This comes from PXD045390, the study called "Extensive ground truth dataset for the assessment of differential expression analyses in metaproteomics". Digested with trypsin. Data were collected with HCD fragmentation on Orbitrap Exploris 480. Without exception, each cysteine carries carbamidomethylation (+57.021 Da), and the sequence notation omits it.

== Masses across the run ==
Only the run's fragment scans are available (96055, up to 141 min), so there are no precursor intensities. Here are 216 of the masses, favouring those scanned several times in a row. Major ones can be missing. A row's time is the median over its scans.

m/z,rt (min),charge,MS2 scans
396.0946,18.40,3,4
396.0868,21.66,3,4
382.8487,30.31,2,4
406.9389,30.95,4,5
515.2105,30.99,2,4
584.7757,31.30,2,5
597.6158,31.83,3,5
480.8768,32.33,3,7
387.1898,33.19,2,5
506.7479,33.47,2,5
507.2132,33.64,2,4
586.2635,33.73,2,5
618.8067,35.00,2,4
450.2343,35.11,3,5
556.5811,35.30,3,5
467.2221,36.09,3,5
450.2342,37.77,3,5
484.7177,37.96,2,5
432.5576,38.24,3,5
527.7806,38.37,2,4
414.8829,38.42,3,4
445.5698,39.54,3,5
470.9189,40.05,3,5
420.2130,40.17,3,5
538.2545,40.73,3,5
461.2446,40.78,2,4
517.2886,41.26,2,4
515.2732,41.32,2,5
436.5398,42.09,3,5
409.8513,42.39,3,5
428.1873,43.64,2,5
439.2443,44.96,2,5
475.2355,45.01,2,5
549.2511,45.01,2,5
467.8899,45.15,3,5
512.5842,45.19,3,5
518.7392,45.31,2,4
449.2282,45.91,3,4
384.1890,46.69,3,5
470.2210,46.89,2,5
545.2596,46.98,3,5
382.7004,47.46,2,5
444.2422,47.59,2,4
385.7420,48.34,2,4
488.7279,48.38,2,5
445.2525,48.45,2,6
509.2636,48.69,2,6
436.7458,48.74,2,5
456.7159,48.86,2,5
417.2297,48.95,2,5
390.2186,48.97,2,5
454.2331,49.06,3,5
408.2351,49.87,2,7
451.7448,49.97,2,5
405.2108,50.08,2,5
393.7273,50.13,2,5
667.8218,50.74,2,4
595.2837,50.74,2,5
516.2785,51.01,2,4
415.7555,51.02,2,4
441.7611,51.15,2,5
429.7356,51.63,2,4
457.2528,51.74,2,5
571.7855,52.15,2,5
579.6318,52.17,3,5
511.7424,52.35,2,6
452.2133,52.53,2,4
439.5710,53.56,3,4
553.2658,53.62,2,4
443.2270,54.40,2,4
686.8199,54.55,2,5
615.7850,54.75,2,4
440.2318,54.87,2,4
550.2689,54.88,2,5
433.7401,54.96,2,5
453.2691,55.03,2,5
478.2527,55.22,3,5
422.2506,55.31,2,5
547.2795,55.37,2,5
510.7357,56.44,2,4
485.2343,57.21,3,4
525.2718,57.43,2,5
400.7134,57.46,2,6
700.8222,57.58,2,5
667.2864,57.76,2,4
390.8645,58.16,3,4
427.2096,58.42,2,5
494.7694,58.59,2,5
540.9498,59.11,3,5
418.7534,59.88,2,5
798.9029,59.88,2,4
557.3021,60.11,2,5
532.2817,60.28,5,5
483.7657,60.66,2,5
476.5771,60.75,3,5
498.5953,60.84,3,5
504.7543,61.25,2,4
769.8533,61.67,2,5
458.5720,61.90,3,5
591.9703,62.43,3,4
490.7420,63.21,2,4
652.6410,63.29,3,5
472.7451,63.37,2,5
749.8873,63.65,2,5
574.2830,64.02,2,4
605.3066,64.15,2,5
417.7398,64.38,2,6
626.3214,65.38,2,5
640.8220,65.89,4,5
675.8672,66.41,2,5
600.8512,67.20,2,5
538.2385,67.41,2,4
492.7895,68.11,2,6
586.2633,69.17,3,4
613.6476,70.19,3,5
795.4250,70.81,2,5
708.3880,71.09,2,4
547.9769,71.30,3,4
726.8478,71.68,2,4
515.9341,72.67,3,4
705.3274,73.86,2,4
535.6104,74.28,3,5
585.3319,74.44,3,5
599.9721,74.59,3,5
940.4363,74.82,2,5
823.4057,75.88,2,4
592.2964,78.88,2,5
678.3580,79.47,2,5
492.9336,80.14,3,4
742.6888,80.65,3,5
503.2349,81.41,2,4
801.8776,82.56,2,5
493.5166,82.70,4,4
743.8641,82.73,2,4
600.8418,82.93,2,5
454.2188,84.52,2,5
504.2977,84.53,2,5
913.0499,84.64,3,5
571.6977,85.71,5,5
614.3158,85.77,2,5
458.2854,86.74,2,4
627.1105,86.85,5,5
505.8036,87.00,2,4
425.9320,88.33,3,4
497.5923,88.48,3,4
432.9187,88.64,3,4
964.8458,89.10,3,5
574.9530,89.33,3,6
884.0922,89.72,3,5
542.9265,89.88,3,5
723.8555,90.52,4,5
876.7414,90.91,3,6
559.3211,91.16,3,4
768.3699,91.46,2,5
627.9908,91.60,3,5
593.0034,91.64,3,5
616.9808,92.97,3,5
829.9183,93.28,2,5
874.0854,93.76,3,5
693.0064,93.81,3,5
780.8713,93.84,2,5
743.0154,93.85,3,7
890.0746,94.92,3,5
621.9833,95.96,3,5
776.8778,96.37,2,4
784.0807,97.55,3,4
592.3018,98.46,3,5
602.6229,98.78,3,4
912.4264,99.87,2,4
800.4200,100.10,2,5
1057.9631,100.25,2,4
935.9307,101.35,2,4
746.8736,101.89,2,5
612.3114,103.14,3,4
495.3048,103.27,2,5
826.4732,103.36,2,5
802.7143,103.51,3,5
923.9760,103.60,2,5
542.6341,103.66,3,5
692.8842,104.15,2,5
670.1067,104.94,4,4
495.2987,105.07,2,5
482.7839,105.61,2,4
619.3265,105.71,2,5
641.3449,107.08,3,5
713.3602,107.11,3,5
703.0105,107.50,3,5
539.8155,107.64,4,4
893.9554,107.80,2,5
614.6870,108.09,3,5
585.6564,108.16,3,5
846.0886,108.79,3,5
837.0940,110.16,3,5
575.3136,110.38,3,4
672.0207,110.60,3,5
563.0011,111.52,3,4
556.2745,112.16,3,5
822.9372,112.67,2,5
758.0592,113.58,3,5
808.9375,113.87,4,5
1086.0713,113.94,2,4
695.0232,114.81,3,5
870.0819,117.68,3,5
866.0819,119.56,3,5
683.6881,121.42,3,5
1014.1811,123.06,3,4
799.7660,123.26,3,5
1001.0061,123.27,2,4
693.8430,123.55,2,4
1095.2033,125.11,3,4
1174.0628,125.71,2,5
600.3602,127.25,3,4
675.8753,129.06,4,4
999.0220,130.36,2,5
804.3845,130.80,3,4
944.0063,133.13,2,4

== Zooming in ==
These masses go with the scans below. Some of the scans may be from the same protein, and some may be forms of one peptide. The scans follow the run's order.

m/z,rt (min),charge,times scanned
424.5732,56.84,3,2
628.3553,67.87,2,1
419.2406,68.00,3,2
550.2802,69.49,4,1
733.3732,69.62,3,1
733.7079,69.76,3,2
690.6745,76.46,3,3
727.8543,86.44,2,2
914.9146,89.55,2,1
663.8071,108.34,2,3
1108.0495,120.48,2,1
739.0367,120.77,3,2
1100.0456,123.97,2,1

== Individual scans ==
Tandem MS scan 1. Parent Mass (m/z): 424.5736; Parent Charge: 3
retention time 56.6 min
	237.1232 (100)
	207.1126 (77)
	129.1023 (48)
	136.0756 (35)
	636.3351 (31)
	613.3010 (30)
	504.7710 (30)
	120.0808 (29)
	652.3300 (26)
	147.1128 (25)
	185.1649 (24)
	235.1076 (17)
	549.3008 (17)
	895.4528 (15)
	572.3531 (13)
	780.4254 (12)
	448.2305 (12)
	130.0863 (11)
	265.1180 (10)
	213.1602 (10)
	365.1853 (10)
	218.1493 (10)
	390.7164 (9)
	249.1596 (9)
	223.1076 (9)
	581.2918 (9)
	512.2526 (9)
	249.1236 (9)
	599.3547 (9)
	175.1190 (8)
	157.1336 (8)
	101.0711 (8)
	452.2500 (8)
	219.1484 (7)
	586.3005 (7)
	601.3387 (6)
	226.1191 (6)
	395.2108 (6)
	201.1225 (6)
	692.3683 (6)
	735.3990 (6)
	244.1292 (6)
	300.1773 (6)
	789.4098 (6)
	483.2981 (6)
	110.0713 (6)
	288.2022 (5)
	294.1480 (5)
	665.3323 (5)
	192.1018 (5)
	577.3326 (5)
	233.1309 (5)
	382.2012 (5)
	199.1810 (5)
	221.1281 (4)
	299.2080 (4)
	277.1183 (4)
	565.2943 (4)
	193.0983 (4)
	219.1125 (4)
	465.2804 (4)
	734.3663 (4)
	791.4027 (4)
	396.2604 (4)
Annotated peaks: y(1) 147.11, y(5) 577.33, y(6) 692.37, y(7) 789.41, y(7)²⁺ 395.21, b(3) 299.21, b(4) 396.26, b(5) 483.30, y(1)-H2O 129.10, y(1)-NH3 130.09, b(5)-H2O 465.28, b(10)-H2O²⁺ 504.77
Match: GKLPSPDAM(ox)LVK, probable
Probably mixed in: TYLDKAEAYAK, charge 3, m/z 424.89; its peaks: y(2) 218.15, b(2) 265.12, y(4) 452.25, y(5) 581.29, y(6) 652.33, y(7) 780.43, y(8) 895.45

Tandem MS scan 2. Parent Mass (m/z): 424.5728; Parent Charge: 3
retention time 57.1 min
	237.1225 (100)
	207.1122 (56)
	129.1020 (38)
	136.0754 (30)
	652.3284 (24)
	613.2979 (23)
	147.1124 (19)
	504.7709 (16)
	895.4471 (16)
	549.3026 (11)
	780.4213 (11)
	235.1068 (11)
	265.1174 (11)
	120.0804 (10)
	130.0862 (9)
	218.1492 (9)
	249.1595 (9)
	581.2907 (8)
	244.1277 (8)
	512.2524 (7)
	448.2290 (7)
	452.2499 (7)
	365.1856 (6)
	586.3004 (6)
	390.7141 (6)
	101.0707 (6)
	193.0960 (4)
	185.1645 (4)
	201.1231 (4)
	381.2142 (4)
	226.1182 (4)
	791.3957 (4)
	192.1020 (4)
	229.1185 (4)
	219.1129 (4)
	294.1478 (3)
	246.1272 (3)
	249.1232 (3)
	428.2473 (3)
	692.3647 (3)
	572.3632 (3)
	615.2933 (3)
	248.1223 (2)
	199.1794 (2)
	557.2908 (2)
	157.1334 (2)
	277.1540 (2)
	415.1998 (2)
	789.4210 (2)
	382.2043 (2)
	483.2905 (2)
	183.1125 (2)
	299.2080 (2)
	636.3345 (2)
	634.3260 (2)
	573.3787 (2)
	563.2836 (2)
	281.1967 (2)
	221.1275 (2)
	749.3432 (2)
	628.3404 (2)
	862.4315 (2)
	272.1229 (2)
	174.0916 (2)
The same precursor as scan 1 and at about the same time. Recurring here: that scan's b(3), b(5), y(1), y(6) and y(7).
Annotated peaks: y(1) 147.11, y(6) 692.36, y(7) 789.42, b(3) 299.21, b(5) 483.29, y(1)-H2O 129.10, y(1)-NH3 130.09, b(3)-H2O 281.20, b(9)-H2O 895.45, b(9)-H2O²⁺ 448.23, b(10)-H2O²⁺ 504.77
Match: GKLPSPDAM(ox)LVK, probable
Probably mixed in: TYLDKAEAYAK, charge 3, m/z 424.89; its peaks: y(2) 218.15, b(2) 265.12, y(3) 381.21, y(4) 452.25, y(5) 581.29, y(6) 652.33, y(7) 780.42

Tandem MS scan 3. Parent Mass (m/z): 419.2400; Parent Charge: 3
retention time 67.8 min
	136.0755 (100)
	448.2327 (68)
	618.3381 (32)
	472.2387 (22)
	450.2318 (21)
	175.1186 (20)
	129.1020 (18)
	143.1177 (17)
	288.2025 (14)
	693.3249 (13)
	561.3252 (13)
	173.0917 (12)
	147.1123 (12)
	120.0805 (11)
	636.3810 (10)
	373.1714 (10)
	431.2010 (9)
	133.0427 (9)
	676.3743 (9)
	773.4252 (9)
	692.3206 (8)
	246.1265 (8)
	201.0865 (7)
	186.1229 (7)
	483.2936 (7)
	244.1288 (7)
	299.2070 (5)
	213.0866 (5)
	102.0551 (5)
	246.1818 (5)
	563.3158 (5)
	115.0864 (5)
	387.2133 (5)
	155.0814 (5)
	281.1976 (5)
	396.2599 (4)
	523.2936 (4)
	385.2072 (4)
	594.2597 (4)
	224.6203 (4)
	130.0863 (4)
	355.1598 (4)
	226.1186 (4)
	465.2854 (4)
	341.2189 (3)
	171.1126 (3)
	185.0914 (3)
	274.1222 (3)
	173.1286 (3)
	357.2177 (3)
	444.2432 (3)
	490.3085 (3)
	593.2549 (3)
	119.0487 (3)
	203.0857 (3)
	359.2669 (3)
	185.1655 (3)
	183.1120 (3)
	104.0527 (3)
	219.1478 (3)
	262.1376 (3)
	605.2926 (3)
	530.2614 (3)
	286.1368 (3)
Relative to scan 2, this peptide measures about 16.00 Da lighter. Recurring here: scan 2's b(3), b(5) and y(1). Shifted by that mass: that scan's y(6) to 676.37, y(7) to 773.43.
Annotated peaks: y(1) 147.11, y(2) 246.18, y(3) 359.27, y(4) 490.31, y(6) 676.37, y(7) 773.43, y(7)²⁺ 387.21, b(2) 186.12, b(3) 299.21, b(4) 396.26, b(5) 483.29, y(1)-H2O 129.10, y(1)-NH3 130.09, b(3)-H2O 281.20, b(5)-H2O 465.29, b(6)-NH3 563.32, imm. M 104.05
Match: GKLPSPDAMLVK, probable
Probably mixed in: DKEVYGICLR, charge 3, m/z 418.22; its peaks: y(1) 175.12, b(2) 244.13, y(2) 288.20, b(3) 373.17, y(3) 448.23, b(4) 472.24, y(5) 618.34

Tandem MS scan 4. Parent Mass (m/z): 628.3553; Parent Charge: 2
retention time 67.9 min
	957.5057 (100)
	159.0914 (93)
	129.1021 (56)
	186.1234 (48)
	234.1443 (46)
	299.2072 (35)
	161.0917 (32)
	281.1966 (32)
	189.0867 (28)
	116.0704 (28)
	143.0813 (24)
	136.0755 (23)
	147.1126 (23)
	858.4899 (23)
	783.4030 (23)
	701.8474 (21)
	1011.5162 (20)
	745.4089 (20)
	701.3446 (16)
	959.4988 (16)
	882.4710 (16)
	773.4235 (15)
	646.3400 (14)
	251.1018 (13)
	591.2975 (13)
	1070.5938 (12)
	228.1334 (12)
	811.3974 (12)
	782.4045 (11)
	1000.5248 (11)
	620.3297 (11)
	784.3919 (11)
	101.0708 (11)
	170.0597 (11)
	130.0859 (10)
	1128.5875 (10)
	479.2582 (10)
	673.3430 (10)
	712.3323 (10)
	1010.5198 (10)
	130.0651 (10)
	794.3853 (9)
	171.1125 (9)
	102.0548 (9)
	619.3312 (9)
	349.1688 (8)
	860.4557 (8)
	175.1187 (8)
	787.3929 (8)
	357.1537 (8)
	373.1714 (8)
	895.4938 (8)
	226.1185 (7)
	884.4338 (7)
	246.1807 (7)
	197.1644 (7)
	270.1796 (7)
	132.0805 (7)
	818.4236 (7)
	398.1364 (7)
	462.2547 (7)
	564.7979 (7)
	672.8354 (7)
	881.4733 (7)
Same neutral mass as scan 3, at another charge and at about the same time. The peaks in common include scan 3's b(2), b(3), y(1), y(2) and y(7).
Annotated peaks: y(1) 147.11, y(2) 246.18, y(7) 773.42, y(8) 860.46, y(9) 957.51, y(9)²⁺ 479.26, y(10) 1070.59, b(2) 186.12, b(3) 299.21, y(1)-H2O 129.10, y(1)-NH3 130.09, b(3)-H2O 281.20
Match: GKLPSPDAMLVK, confident

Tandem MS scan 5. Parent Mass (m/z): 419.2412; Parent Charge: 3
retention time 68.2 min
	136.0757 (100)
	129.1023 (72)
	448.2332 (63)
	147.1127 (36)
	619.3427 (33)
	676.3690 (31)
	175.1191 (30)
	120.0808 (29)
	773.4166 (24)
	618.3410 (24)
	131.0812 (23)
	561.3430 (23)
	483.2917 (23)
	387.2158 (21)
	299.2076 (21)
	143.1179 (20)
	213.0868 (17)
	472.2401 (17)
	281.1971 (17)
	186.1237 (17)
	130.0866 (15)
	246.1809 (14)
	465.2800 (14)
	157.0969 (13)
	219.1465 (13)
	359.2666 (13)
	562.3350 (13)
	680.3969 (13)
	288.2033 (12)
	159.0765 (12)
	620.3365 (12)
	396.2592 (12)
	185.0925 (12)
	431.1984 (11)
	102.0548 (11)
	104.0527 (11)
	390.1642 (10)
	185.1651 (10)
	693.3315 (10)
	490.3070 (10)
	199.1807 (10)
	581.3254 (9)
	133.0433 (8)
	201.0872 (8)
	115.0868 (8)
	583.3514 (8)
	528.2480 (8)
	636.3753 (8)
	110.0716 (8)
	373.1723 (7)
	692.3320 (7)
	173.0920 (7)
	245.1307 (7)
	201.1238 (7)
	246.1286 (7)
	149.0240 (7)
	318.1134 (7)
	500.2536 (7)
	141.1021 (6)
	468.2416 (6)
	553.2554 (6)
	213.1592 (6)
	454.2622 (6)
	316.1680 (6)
The same precursor as scan 3 and at about the same time. Recurring here: scan 3's b(5), y(1), y(2), y(3), y(4), y(6), y(7) and y(7)²⁺.
Annotated peaks: y(1) 147.11, y(2) 246.18, y(3) 359.27, y(4) 490.31, y(5) 561.34, y(6) 676.37, y(7) 773.42, y(7)²⁺ 387.22, b(2) 186.12, b(3) 299.21, b(4) 396.26, b(5) 483.29, y(1)-H2O 129.10, y(1)-NH3 130.09, b(3)-H2O 281.20, b(3)-H2O²⁺ 141.10, b(5)-H2O 465.28, b(6)-H2O 562.34, int(AML) 316.17, int(DAM) 318.11, int(DAML) 431.20, int(PDAML) 528.25, imm. M 104.05
Match: GKLPSPDAMLVK, confident
Probably mixed in: DKEVYGICLR, charge 3, m/z 418.22; its peaks: y(1) 175.12, y(2) 288.20, b(3) 373.17, y(3) 448.23, b(4) 472.24, y(5) 618.34

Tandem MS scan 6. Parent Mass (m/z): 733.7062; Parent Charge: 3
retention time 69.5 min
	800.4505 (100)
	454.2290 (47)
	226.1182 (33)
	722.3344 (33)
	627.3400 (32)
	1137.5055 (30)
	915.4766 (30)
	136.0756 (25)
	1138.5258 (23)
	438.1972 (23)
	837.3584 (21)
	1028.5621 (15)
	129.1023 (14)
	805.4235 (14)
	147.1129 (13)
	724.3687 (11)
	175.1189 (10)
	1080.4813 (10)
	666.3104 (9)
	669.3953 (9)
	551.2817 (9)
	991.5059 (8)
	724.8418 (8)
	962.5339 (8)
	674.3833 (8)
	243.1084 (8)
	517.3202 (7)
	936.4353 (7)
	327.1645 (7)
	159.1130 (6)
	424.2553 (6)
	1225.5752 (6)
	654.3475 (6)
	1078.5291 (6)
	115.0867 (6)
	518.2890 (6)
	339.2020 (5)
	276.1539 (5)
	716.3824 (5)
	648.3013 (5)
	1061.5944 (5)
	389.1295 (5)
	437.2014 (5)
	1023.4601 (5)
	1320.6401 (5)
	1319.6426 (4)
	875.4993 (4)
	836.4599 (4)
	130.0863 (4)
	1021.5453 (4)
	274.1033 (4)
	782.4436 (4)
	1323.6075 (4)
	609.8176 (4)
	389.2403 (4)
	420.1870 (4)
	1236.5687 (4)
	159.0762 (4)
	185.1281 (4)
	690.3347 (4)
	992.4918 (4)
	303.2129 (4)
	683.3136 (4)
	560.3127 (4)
Annotated peaks: y(1) 147.11, y(6) 722.33, y(7) 837.36, y(8) 936.44, y(9) 1023.46, y(10) 1080.48, y(11) 1137.51, y(12) 1236.57, y(13) 1323.61, b(7) 875.50, b(8) 962.53, b(9) 1061.59, y(1)-H2O 129.10, y(1)-NH3 130.09, imm. Y 136.08
Match: KLKDNIYSVGGSVDPEDAYK at M+1, probable

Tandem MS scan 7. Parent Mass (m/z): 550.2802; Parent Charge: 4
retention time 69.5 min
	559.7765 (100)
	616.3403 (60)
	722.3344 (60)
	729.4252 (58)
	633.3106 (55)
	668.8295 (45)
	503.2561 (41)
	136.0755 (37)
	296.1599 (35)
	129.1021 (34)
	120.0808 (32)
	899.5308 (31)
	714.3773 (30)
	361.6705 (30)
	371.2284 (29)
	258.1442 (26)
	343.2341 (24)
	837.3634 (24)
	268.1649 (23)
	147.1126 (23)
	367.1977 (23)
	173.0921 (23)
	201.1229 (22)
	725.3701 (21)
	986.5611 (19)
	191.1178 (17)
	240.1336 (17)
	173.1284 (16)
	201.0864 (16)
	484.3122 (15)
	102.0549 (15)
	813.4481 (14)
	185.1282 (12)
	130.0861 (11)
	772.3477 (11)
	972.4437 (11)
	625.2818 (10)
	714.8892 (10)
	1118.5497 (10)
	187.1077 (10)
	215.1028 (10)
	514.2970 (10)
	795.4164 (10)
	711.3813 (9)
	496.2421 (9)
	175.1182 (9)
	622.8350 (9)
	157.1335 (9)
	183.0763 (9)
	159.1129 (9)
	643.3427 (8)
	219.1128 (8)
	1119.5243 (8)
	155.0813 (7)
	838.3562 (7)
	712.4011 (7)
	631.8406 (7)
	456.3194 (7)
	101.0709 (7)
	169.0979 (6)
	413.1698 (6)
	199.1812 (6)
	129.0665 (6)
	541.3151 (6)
Annotated peaks: y(1) 147.11, y(4) 496.24, y(5) 625.28, y(6) 722.33, y(6)²⁺ 361.67, y(7) 837.36, b(12)²⁺ 631.84, y(1)-H2O 129.10, y(1)-NH3 130.09, b(12)-H2O²⁺ 622.84, imm. E 102.05, imm. Y 136.08
Match: KLKDNIYSVGGSVDPEDAYK, probable
Probably mixed in: LSGLIIGQNGK, charge 2, m/z 550.33; its peaks: b(2) 201.12, b(3) 258.14, b(4) 371.23, b(5) 484.31, y(5) 503.26, y(6) 616.34, y(7) 729.43, y(9) 899.53, y(10) 986.56

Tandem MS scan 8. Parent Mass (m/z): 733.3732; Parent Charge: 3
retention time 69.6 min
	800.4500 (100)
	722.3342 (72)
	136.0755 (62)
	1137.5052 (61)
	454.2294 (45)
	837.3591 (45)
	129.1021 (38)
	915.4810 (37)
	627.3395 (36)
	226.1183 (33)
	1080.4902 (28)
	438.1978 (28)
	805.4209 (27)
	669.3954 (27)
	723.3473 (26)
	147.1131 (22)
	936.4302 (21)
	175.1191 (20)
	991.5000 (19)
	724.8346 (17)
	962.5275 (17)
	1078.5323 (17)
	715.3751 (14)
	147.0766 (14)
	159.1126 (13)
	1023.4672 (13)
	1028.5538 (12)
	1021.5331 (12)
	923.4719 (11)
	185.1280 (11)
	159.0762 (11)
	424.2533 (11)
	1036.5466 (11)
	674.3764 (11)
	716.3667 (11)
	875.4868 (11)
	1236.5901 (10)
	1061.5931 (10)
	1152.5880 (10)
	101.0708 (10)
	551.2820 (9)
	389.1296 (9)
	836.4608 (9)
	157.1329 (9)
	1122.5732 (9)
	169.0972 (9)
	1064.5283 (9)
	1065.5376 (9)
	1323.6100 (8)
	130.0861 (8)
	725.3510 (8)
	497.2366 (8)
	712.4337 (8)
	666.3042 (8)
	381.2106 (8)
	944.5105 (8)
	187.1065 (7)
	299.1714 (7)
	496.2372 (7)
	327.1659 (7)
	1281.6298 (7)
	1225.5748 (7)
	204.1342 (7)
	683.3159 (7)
The same neutral mass as scan 7, in a different charge state and at about the same time. Shared peaks include that scan's y(1), y(4), y(6) and y(7).
Annotated peaks: y(1) 147.11, y(3) 381.21, y(4) 496.24, y(6) 722.33, y(7) 837.36, y(8) 936.43, y(9) 1023.47, y(10) 1080.49, y(11) 1137.51, y(12) 1236.59, y(13) 1323.61, b(6) 712.43, b(7) 875.49, b(8) 962.53, b(9) 1061.59, y(1)-H2O 129.10, y(1)-NH3 130.09, y(2)-NH3²⁺ 147.08, b(8)-H2O 944.51, imm. Y 136.08
Match: KLKDNIYSVGGSVDPEDAYK, confident

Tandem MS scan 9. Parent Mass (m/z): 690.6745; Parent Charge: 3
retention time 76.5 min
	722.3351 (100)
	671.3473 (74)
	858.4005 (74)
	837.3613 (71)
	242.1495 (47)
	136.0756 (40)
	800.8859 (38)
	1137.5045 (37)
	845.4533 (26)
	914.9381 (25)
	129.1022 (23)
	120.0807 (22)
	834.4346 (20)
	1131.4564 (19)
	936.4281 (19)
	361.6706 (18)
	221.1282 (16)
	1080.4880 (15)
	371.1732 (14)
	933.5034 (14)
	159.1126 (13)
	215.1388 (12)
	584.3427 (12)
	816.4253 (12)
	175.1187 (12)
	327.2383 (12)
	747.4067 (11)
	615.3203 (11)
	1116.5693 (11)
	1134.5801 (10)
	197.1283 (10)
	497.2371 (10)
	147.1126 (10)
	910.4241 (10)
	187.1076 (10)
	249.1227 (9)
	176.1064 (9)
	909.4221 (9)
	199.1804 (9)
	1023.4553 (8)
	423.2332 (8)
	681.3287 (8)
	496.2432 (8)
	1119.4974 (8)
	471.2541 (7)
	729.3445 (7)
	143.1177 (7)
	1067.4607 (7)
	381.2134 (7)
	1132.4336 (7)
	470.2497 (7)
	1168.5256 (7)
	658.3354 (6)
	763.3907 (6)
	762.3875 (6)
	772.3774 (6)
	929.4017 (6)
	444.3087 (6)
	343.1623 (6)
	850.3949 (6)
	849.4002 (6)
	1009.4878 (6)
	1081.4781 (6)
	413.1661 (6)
Against scan 7, this peptide measures about 128.09 Da lighter. The peaks in common include that scan's y(1), y(4), y(6), y(6)²⁺ and y(7).
Annotated peaks: y(1) 147.11, y(3) 381.21, y(4) 496.24, y(6) 722.34, y(6)²⁺ 361.67, y(7) 837.36, y(8) 936.43, y(9) 1023.46, y(10) 1080.49, y(11) 1137.50, b(4) 471.25, b(5) 584.34, b(6) 747.41, b(7) 834.43, b(8) 933.50, b(11) 1134.58, y(1)-H2O 129.10, y(11)-H2O 1119.50, b(7)-H2O 816.43, b(11)-H2O 1116.57, int(SV-CO) 159.11, int(SV) 187.11, int(DNI) 343.16, int(PEDA) 413.17, imm. Y 136.08
Match: LKDNIYSVGGSVDPEDAYK, confident
Probably mixed in: CPLVM(ox)FPASGGAR, charge 2, m/z 689.83; its peaks: y(1) 175.12, b(3) 371.17, y(7) 615.32, y(8) 762.39, y(9) 909.42

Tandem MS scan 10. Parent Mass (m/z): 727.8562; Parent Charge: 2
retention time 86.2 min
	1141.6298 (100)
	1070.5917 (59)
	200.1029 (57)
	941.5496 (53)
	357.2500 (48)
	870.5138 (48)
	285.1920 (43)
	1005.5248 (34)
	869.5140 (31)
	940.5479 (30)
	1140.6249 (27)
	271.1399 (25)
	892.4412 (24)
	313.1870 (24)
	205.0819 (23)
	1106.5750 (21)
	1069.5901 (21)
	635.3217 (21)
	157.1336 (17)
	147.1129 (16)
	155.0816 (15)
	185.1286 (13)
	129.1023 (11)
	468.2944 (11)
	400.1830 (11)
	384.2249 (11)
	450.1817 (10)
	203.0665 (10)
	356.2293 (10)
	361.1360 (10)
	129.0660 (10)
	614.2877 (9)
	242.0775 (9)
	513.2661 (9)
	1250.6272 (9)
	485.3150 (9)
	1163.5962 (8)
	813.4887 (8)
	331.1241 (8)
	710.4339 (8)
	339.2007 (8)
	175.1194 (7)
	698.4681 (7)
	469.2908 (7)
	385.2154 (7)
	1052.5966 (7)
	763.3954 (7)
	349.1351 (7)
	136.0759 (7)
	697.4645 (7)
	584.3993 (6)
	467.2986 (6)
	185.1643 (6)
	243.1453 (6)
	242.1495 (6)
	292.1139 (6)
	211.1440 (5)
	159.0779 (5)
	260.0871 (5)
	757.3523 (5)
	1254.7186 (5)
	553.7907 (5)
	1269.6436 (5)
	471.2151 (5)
Annotated peaks: y(2) 205.08, y(3) 292.11, y(4) 349.14, y(5) 450.18, b(7) 763.40, b(8) 892.44, b(9) 1005.52, b(10) 1106.58, b(10)²⁺ 553.79, b(11) 1163.60, b(12) 1250.63, y(4)-H2O 331.12
Match: KGLSTFEELTGSDA, probable
Probably mixed in: AGAIAEAGDIVQPLK, charge 2, m/z 726.91; its peaks: b(2) 129.07, y(1) 147.11, b(3) 200.10, b(4) 313.19, y(3) 357.25, b(5) 384.22, b(6) 513.27, y(6) 697.46, y(8) 869.51, y(9) 940.55, y(10) 1069.59, y(11) 1140.62

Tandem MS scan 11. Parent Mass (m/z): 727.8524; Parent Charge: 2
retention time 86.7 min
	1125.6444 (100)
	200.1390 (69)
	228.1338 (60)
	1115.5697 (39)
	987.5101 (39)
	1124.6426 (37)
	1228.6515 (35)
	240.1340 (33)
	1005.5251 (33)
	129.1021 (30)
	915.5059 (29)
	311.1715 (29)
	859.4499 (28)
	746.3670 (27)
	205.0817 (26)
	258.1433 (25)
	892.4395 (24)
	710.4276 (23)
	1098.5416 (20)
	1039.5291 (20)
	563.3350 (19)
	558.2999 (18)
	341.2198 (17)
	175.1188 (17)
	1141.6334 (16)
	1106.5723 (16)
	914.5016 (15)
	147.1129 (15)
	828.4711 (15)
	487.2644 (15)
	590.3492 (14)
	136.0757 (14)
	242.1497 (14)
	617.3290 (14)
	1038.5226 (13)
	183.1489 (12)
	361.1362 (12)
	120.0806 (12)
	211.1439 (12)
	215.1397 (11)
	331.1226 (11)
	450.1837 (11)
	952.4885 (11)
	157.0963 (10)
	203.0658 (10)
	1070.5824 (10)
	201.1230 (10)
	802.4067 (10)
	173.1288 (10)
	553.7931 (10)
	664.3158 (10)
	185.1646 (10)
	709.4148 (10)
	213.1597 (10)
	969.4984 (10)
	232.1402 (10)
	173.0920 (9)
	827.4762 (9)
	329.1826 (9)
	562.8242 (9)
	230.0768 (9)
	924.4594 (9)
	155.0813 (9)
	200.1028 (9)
Same precursor as scan 10 and at about the same time. The peaks in common include that scan's b(8), b(9), b(10), b(10)²⁺, y(2) and y(5).
Annotated peaks: y(2) 205.08, y(5) 450.18, b(8) 892.44, b(9) 1005.53, b(10) 1106.57, b(10)²⁺ 553.79, y(4)-H2O 331.12, b(6)-NH3 617.33, b(7)-NH3 746.37, b(9)-H2O 987.51, imm. F 120.08
Match: KGLSTFEELTGSDA, probable

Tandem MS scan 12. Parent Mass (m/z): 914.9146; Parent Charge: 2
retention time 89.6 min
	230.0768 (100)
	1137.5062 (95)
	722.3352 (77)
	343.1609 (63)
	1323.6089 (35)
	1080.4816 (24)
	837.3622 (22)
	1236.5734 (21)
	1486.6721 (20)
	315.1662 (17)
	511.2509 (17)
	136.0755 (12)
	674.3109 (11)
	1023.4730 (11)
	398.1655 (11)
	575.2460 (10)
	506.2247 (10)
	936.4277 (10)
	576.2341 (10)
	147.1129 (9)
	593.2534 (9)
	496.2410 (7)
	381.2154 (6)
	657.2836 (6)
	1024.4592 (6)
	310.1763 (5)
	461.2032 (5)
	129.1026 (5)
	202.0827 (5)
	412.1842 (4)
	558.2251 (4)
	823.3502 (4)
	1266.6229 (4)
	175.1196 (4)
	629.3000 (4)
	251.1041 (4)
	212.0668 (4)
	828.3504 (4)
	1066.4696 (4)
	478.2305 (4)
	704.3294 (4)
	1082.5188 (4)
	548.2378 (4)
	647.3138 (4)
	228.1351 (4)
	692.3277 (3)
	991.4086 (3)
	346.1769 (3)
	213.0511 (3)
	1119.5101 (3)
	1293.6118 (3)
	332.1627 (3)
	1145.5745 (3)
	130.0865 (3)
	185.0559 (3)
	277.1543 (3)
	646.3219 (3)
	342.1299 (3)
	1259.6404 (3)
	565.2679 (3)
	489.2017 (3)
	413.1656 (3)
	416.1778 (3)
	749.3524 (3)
Against scan 9, this peptide measures about 241.19 Da lighter. The peaks in common include scan 9's y(3), y(4), y(6), y(7), y(8), y(9), y(10) and y(11). Shifted by that mass: scan 9's b(5) to 343.16 (b(3) here), b(6) to 506.22 (b(4) here), b(7) to 593.25 (b(5) here), b(8) to 692.33 (b(6) here).
Annotated peaks: y(1) 147.11, y(2) 310.18, y(3) 381.22, y(4) 496.24, y(6) 722.34, y(7) 837.36, y(8) 936.43, y(9) 1023.47, y(10) 1080.48, y(11) 1137.51, y(12) 1236.57, y(13) 1323.61, y(14) 1486.67, b(2) 230.08, b(3) 343.16, b(4) 506.22, b(5) 593.25, b(6) 692.33, b(7) 749.35, y(1)-H2O 129.10, y(1)-NH3 130.09, y(4)-H2O 478.23, y(6)-H2O 704.33, b(2)-H2O 212.07, b(2)-NH3 213.05, b(4)-NH3 489.20, b(5)-H2O 575.25, b(5)-NH3 576.23, b(6)-H2O 674.31, a(2) 202.08, a(3) 315.17, int(NI) 228.14, int(YS) 251.10, int(IY) 277.15, int(DPE) 342.13, int(PEDA) 413.17, imm. Y 136.08
Match: DNIYSVGGSVDPEDAYK, confident

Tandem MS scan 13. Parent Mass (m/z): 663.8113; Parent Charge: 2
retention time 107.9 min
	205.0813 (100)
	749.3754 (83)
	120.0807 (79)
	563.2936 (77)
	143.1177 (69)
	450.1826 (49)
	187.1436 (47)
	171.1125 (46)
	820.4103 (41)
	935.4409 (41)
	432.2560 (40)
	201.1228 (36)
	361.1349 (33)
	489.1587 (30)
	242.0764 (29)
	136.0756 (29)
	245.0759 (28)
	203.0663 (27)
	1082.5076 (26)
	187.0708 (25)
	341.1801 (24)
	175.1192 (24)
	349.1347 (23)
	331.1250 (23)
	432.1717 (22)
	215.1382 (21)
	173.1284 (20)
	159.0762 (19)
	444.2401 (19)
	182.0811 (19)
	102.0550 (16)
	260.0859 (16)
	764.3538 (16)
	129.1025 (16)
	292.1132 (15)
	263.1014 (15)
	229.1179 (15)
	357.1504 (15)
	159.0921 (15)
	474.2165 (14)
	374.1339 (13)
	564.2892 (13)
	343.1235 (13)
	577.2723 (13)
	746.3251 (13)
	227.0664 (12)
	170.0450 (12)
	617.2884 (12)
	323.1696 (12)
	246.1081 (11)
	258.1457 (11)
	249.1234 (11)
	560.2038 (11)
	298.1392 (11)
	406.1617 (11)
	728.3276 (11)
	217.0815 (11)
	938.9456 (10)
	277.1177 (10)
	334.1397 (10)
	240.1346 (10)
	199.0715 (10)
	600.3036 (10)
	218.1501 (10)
Against scan 10, the neutral mass is about 128.09 Da lighter. The peaks in common include that scan's y(2), y(3), y(4) and y(5).
Annotated peaks: y(2) 205.08, y(3) 292.11, y(4) 349.13, y(5) 450.18, b(2) 171.11, b(3) 258.15, y(2)-H2O 187.07, y(4)-H2O 331.13, y(5)-H2O 432.17, b(3)-H2O 240.13, b(4)-H2O 341.18, b(6)-H2O 617.29, a(2) 143.12, int(GSD-H2O) 242.08, int(TGS) 246.11, int(GSD) 260.09, int(TGSD) 361.13, int(FEE) 406.16, imm. E 102.06, imm. F 120.08
Match: GLSTFEELTGSDA, probable

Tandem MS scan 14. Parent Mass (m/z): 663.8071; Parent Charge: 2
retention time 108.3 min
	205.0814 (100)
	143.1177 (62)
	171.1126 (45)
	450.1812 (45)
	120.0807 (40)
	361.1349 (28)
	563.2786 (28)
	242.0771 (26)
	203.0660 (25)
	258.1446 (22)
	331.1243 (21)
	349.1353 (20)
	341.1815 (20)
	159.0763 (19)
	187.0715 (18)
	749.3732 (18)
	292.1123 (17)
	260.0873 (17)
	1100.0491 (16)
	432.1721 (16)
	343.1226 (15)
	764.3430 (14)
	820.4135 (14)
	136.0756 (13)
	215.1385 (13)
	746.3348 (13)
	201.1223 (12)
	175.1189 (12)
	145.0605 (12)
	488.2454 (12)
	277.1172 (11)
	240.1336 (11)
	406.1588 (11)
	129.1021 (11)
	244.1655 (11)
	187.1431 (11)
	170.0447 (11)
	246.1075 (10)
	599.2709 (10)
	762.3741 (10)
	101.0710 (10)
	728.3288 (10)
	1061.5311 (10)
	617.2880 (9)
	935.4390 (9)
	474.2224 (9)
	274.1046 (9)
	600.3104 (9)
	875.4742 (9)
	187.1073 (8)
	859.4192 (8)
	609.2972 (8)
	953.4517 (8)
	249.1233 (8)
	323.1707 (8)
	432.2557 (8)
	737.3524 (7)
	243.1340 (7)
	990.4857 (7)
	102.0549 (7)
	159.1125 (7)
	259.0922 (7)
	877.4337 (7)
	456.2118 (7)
The same precursor as scan 13 and at about the same time. Shared peaks include that scan's b(2), b(3), y(2), y(3), y(4) and y(5).
Annotated peaks: y(2) 205.08, y(3) 292.11, y(4) 349.14, y(5) 450.18, b(2) 171.11, b(3) 258.14, b(7) 764.34, b(8) 877.43, y(2)-H2O 187.07, y(3)-H2O 274.10, y(4)-H2O 331.12, y(5)-H2O 432.17, b(3)-H2O 240.13, b(4)-H2O 341.18, b(5)-H2O 488.25, b(6)-H2O 617.29, b(7)-H2O 746.33, b(8)-H2O 859.42, a(2) 143.12, int(GS) 145.06, int(TG) 159.08, int(LT-CO) 187.14, int(LS) 201.12, int(SD) 203.07, int(LT) 215.14, int(GSD-H2O) 242.08, int(EL) 243.13, int(TGS) 246.11, int(TF) 249.12, int(EE) 259.09, int(GSD) 260.09, int(FE) 277.12, int(TGSD) 361.13, int(FEE) 406.16, imm. E 102.05, imm. F 120.08
Match: GLSTFEELTGSDA, confident

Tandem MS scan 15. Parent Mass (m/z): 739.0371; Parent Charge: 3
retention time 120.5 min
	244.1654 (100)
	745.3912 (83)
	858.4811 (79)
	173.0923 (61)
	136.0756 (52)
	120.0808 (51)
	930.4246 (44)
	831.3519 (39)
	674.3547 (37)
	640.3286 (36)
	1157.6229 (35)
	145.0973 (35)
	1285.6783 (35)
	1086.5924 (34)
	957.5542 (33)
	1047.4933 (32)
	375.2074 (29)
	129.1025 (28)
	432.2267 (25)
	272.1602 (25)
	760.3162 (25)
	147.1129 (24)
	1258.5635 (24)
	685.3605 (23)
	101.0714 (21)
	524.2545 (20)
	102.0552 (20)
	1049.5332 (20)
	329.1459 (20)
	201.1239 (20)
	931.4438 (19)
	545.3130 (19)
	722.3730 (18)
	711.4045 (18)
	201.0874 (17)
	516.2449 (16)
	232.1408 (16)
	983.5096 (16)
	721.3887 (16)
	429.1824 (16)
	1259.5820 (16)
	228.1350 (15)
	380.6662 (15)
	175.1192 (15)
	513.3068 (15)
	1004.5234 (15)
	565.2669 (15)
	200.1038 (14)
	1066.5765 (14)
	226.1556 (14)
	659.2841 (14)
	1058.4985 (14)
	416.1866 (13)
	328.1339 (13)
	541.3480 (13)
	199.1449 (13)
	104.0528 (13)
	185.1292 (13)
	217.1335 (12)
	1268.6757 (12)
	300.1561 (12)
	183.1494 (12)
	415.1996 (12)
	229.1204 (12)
Annotated peaks: y(1) 147.11, y(2) 244.17, y(3) 375.21, y(4) 432.23, y(5) 545.31, y(6) 674.35, y(7) 745.39, y(8) 858.48, y(9) 957.55, y(10) 1086.59, y(11) 1157.62, y(12) 1285.68, b(2) 173.09, b(3) 272.16, b(7) 760.32, b(8) 831.35, b(9) 930.42, b(12) 1258.56, y(1)-H2O 129.10, y(2)-H2O 226.16, y(4)-NH3 415.20, a(2) 145.10, int(LA) 185.13, int(QA) 200.10, int(AE) 201.09, int(VE-CO) 201.12, int(VQ) 228.14, int(VE) 229.12, int(AVE) 300.16, int(QAE) 329.15, imm. Q 101.07, imm. E 102.06, imm. M 104.05
Match: TAVEDPM(ox)AVQAEVLAEIGMPK, confident

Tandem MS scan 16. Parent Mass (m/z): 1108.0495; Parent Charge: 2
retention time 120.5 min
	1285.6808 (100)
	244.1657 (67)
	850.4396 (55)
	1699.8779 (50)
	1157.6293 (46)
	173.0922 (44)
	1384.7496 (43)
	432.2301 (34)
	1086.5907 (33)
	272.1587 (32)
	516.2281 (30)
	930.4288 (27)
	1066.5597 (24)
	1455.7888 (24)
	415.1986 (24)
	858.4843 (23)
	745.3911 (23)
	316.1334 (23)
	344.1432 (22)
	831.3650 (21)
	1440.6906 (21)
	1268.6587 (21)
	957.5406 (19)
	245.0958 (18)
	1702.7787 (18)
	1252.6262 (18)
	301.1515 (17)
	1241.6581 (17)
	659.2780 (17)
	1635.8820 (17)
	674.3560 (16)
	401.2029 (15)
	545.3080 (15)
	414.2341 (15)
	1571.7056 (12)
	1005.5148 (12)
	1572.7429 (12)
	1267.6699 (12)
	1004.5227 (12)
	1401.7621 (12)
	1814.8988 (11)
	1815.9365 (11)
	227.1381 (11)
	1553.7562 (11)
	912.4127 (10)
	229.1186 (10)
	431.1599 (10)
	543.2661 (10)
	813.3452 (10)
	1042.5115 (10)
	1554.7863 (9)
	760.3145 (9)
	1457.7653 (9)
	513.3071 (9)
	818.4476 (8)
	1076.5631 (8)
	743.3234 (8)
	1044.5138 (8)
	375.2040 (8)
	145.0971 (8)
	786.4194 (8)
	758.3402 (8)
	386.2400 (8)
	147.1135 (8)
Same neutral mass as scan 15, in a different charge state and at about the same time. The peaks in common include scan 15's y(5), y(6), y(7), y(8), y(9), y(10), y(11) and y(12).
Annotated peaks: y(1) 147.11, y(2) 244.17, y(3) 375.20, y(4) 432.23, y(5) 545.31, y(6) 674.36, y(7) 745.39, y(8) 858.48, y(9) 957.54, y(10) 1086.59, y(11) 1157.63, y(12) 1285.68, y(13) 1384.75, y(14) 1455.79, y(16) 1699.88, y(16)²⁺ 850.44, y(17) 1814.90, b(2) 173.09, b(3) 272.16, b(4) 401.20, b(5) 516.23, b(7) 760.31, b(8) 831.37, b(9) 930.43, y(2)-NH3 227.14, y(4)-NH3 415.20, y(12)-H2O 1267.67, y(12)-NH3 1268.66, y(16)-CH4SO 1635.88, y(16)-CH4SO²⁺ 818.45, b(8)-H2O 813.35, b(9)-H2O 912.41, a(2) 145.10, int(VE) 229.12, int(PM(ox)) 245.10, int(PM(ox)A) 316.13, int(VED) 344.14, int(DPM(ox)A) 431.16
Match: TAVEDPM(ox)AVQAEVLAEIGMPK, confident

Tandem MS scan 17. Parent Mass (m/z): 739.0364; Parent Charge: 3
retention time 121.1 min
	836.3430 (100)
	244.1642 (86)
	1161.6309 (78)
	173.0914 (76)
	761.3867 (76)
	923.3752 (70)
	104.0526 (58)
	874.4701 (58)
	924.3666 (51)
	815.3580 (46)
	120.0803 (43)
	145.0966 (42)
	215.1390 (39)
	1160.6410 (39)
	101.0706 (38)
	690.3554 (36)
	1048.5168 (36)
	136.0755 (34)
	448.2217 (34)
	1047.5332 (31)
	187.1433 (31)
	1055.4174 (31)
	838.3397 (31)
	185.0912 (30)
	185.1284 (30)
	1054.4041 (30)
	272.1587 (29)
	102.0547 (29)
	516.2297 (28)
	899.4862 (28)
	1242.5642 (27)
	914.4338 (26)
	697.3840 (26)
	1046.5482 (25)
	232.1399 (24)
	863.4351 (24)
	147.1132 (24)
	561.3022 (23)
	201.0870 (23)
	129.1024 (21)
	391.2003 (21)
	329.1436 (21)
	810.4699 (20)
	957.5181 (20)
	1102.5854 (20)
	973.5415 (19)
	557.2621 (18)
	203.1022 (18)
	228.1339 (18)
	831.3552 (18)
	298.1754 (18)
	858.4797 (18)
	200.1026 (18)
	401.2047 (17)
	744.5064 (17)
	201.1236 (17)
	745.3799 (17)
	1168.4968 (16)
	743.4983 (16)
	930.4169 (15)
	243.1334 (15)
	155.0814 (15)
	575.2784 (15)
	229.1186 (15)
Same precursor as scan 15. A modification may sit on another residue here, which would move the fragments between the two sites. Shared peaks include scan 15's b(2), b(3), y(1) and y(2).
Annotated peaks: y(1) 147.11, y(2) 244.16, y(3) 391.20, y(4) 448.22, y(5) 561.30, y(6) 690.36, y(7) 761.39, y(8) 874.47, y(9) 973.54, y(10) 1102.59, b(2) 173.09, b(3) 272.16, b(4) 401.20, b(5) 516.23, b(8) 815.36, b(9) 914.43, b(12) 1242.56, y(1)-H2O 129.10, y(7)-CH4SO 697.38, y(8)-CH4SO 810.47, y(20)-H2O²⁺ 1048.52, b(2)-H2O 155.08, a(2) 145.10, int(QAE) 329.14, imm. Q 101.07, imm. E 102.05, imm. M 104.05
Match: TAVEDPMAVQAEVLAEIGM(ox)PK, confident

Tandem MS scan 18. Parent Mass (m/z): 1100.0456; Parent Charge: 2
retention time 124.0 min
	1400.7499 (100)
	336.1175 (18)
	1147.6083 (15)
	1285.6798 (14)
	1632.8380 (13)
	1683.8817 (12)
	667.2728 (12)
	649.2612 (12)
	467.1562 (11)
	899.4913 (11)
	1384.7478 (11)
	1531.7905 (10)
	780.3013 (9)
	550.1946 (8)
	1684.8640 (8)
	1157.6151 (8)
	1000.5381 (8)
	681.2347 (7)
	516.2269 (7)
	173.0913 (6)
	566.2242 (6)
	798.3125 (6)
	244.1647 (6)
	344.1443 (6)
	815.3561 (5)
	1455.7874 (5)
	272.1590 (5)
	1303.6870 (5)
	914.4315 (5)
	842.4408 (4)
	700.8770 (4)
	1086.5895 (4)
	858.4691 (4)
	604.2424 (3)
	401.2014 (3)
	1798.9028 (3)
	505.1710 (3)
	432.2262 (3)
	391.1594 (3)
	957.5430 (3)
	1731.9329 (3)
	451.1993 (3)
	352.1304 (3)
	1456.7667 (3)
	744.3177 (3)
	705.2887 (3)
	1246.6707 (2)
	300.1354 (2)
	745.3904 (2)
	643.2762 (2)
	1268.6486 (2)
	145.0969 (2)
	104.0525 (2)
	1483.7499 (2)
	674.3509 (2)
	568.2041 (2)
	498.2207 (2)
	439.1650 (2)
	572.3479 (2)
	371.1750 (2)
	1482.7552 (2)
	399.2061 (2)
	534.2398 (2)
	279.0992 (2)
Compared with scan 16, the neutral mass is about 16.01 Da lighter. The peaks in common include that scan's y(7), y(8), y(9), y(10), y(11), y(12), y(13) and y(14). Shifted by that mass, divided by the ion's charge: scan 16's b(7) to 744.32, b(8) to 815.36, b(9) to 914.43, y(16) to 1683.88, y(16)²⁺ to 842.44.
Annotated peaks: y(2) 244.16, y(4) 432.23, y(6) 674.35, y(7) 745.39, y(8) 858.47, y(9) 957.54, y(10) 1086.59, y(11) 1157.62, y(12) 1285.68, y(13) 1384.75, y(14) 1455.79, y(16) 1683.88, y(16)²⁺ 842.44, y(17) 1798.90, b(2) 173.09, b(3) 272.16, b(4) 401.20, b(5) 516.23, b(7) 744.32, b(8) 815.36, b(9) 914.43, y(12)-NH3 1268.65, b(5)-H2O 498.22, a(2) 145.10, int(PMA) 300.14, int(VED) 344.14, int(PMAV) 399.21, imm. M 104.05
Match: TAVEDPMAVQAEVLAEIGMPK, probable

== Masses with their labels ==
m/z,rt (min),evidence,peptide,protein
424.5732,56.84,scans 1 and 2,GKLPSPDAM(ox)LVK,dcp
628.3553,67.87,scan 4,GKLPSPDAMLVK,dcp
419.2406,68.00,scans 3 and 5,GKLPSPDAMLVK,dcp
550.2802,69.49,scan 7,KLKDNIYSVGGSVDPEDAYK,dcp
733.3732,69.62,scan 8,KLKDNIYSVGGSVDPEDAYK,dcp
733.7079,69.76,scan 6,KLKDNIYSVGGSVDPEDAYK at M+1,dcp
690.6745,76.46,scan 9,LKDNIYSVGGSVDPEDAYK,dcp
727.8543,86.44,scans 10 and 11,KGLSTFEELTGSDA,dcp
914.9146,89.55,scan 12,DNIYSVGGSVDPEDAYK,dcp
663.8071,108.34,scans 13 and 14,GLSTFEELTGSDA,dcp
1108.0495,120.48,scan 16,TAVEDPM(ox)AVQAEVLAEIGMPK,dcp
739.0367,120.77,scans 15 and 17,TAVEDPMAVQAEVLAEIGM(ox)PK,dcp
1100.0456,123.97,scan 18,TAVEDPMAVQAEVLAEIGMPK,dcp

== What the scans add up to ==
- Scans 1, 2, 3, 4, 5, 6, 7, 8, 9, 10, 11, 12, 13, 14, 15, 16, 17 and 18: 7 peptides of Peptidyl-dipeptidase (dcp, Q1MAP5, Rhizobium johnstonii). These scans cover residues 573-593, 647-666 and 670-695 of its 695 residues.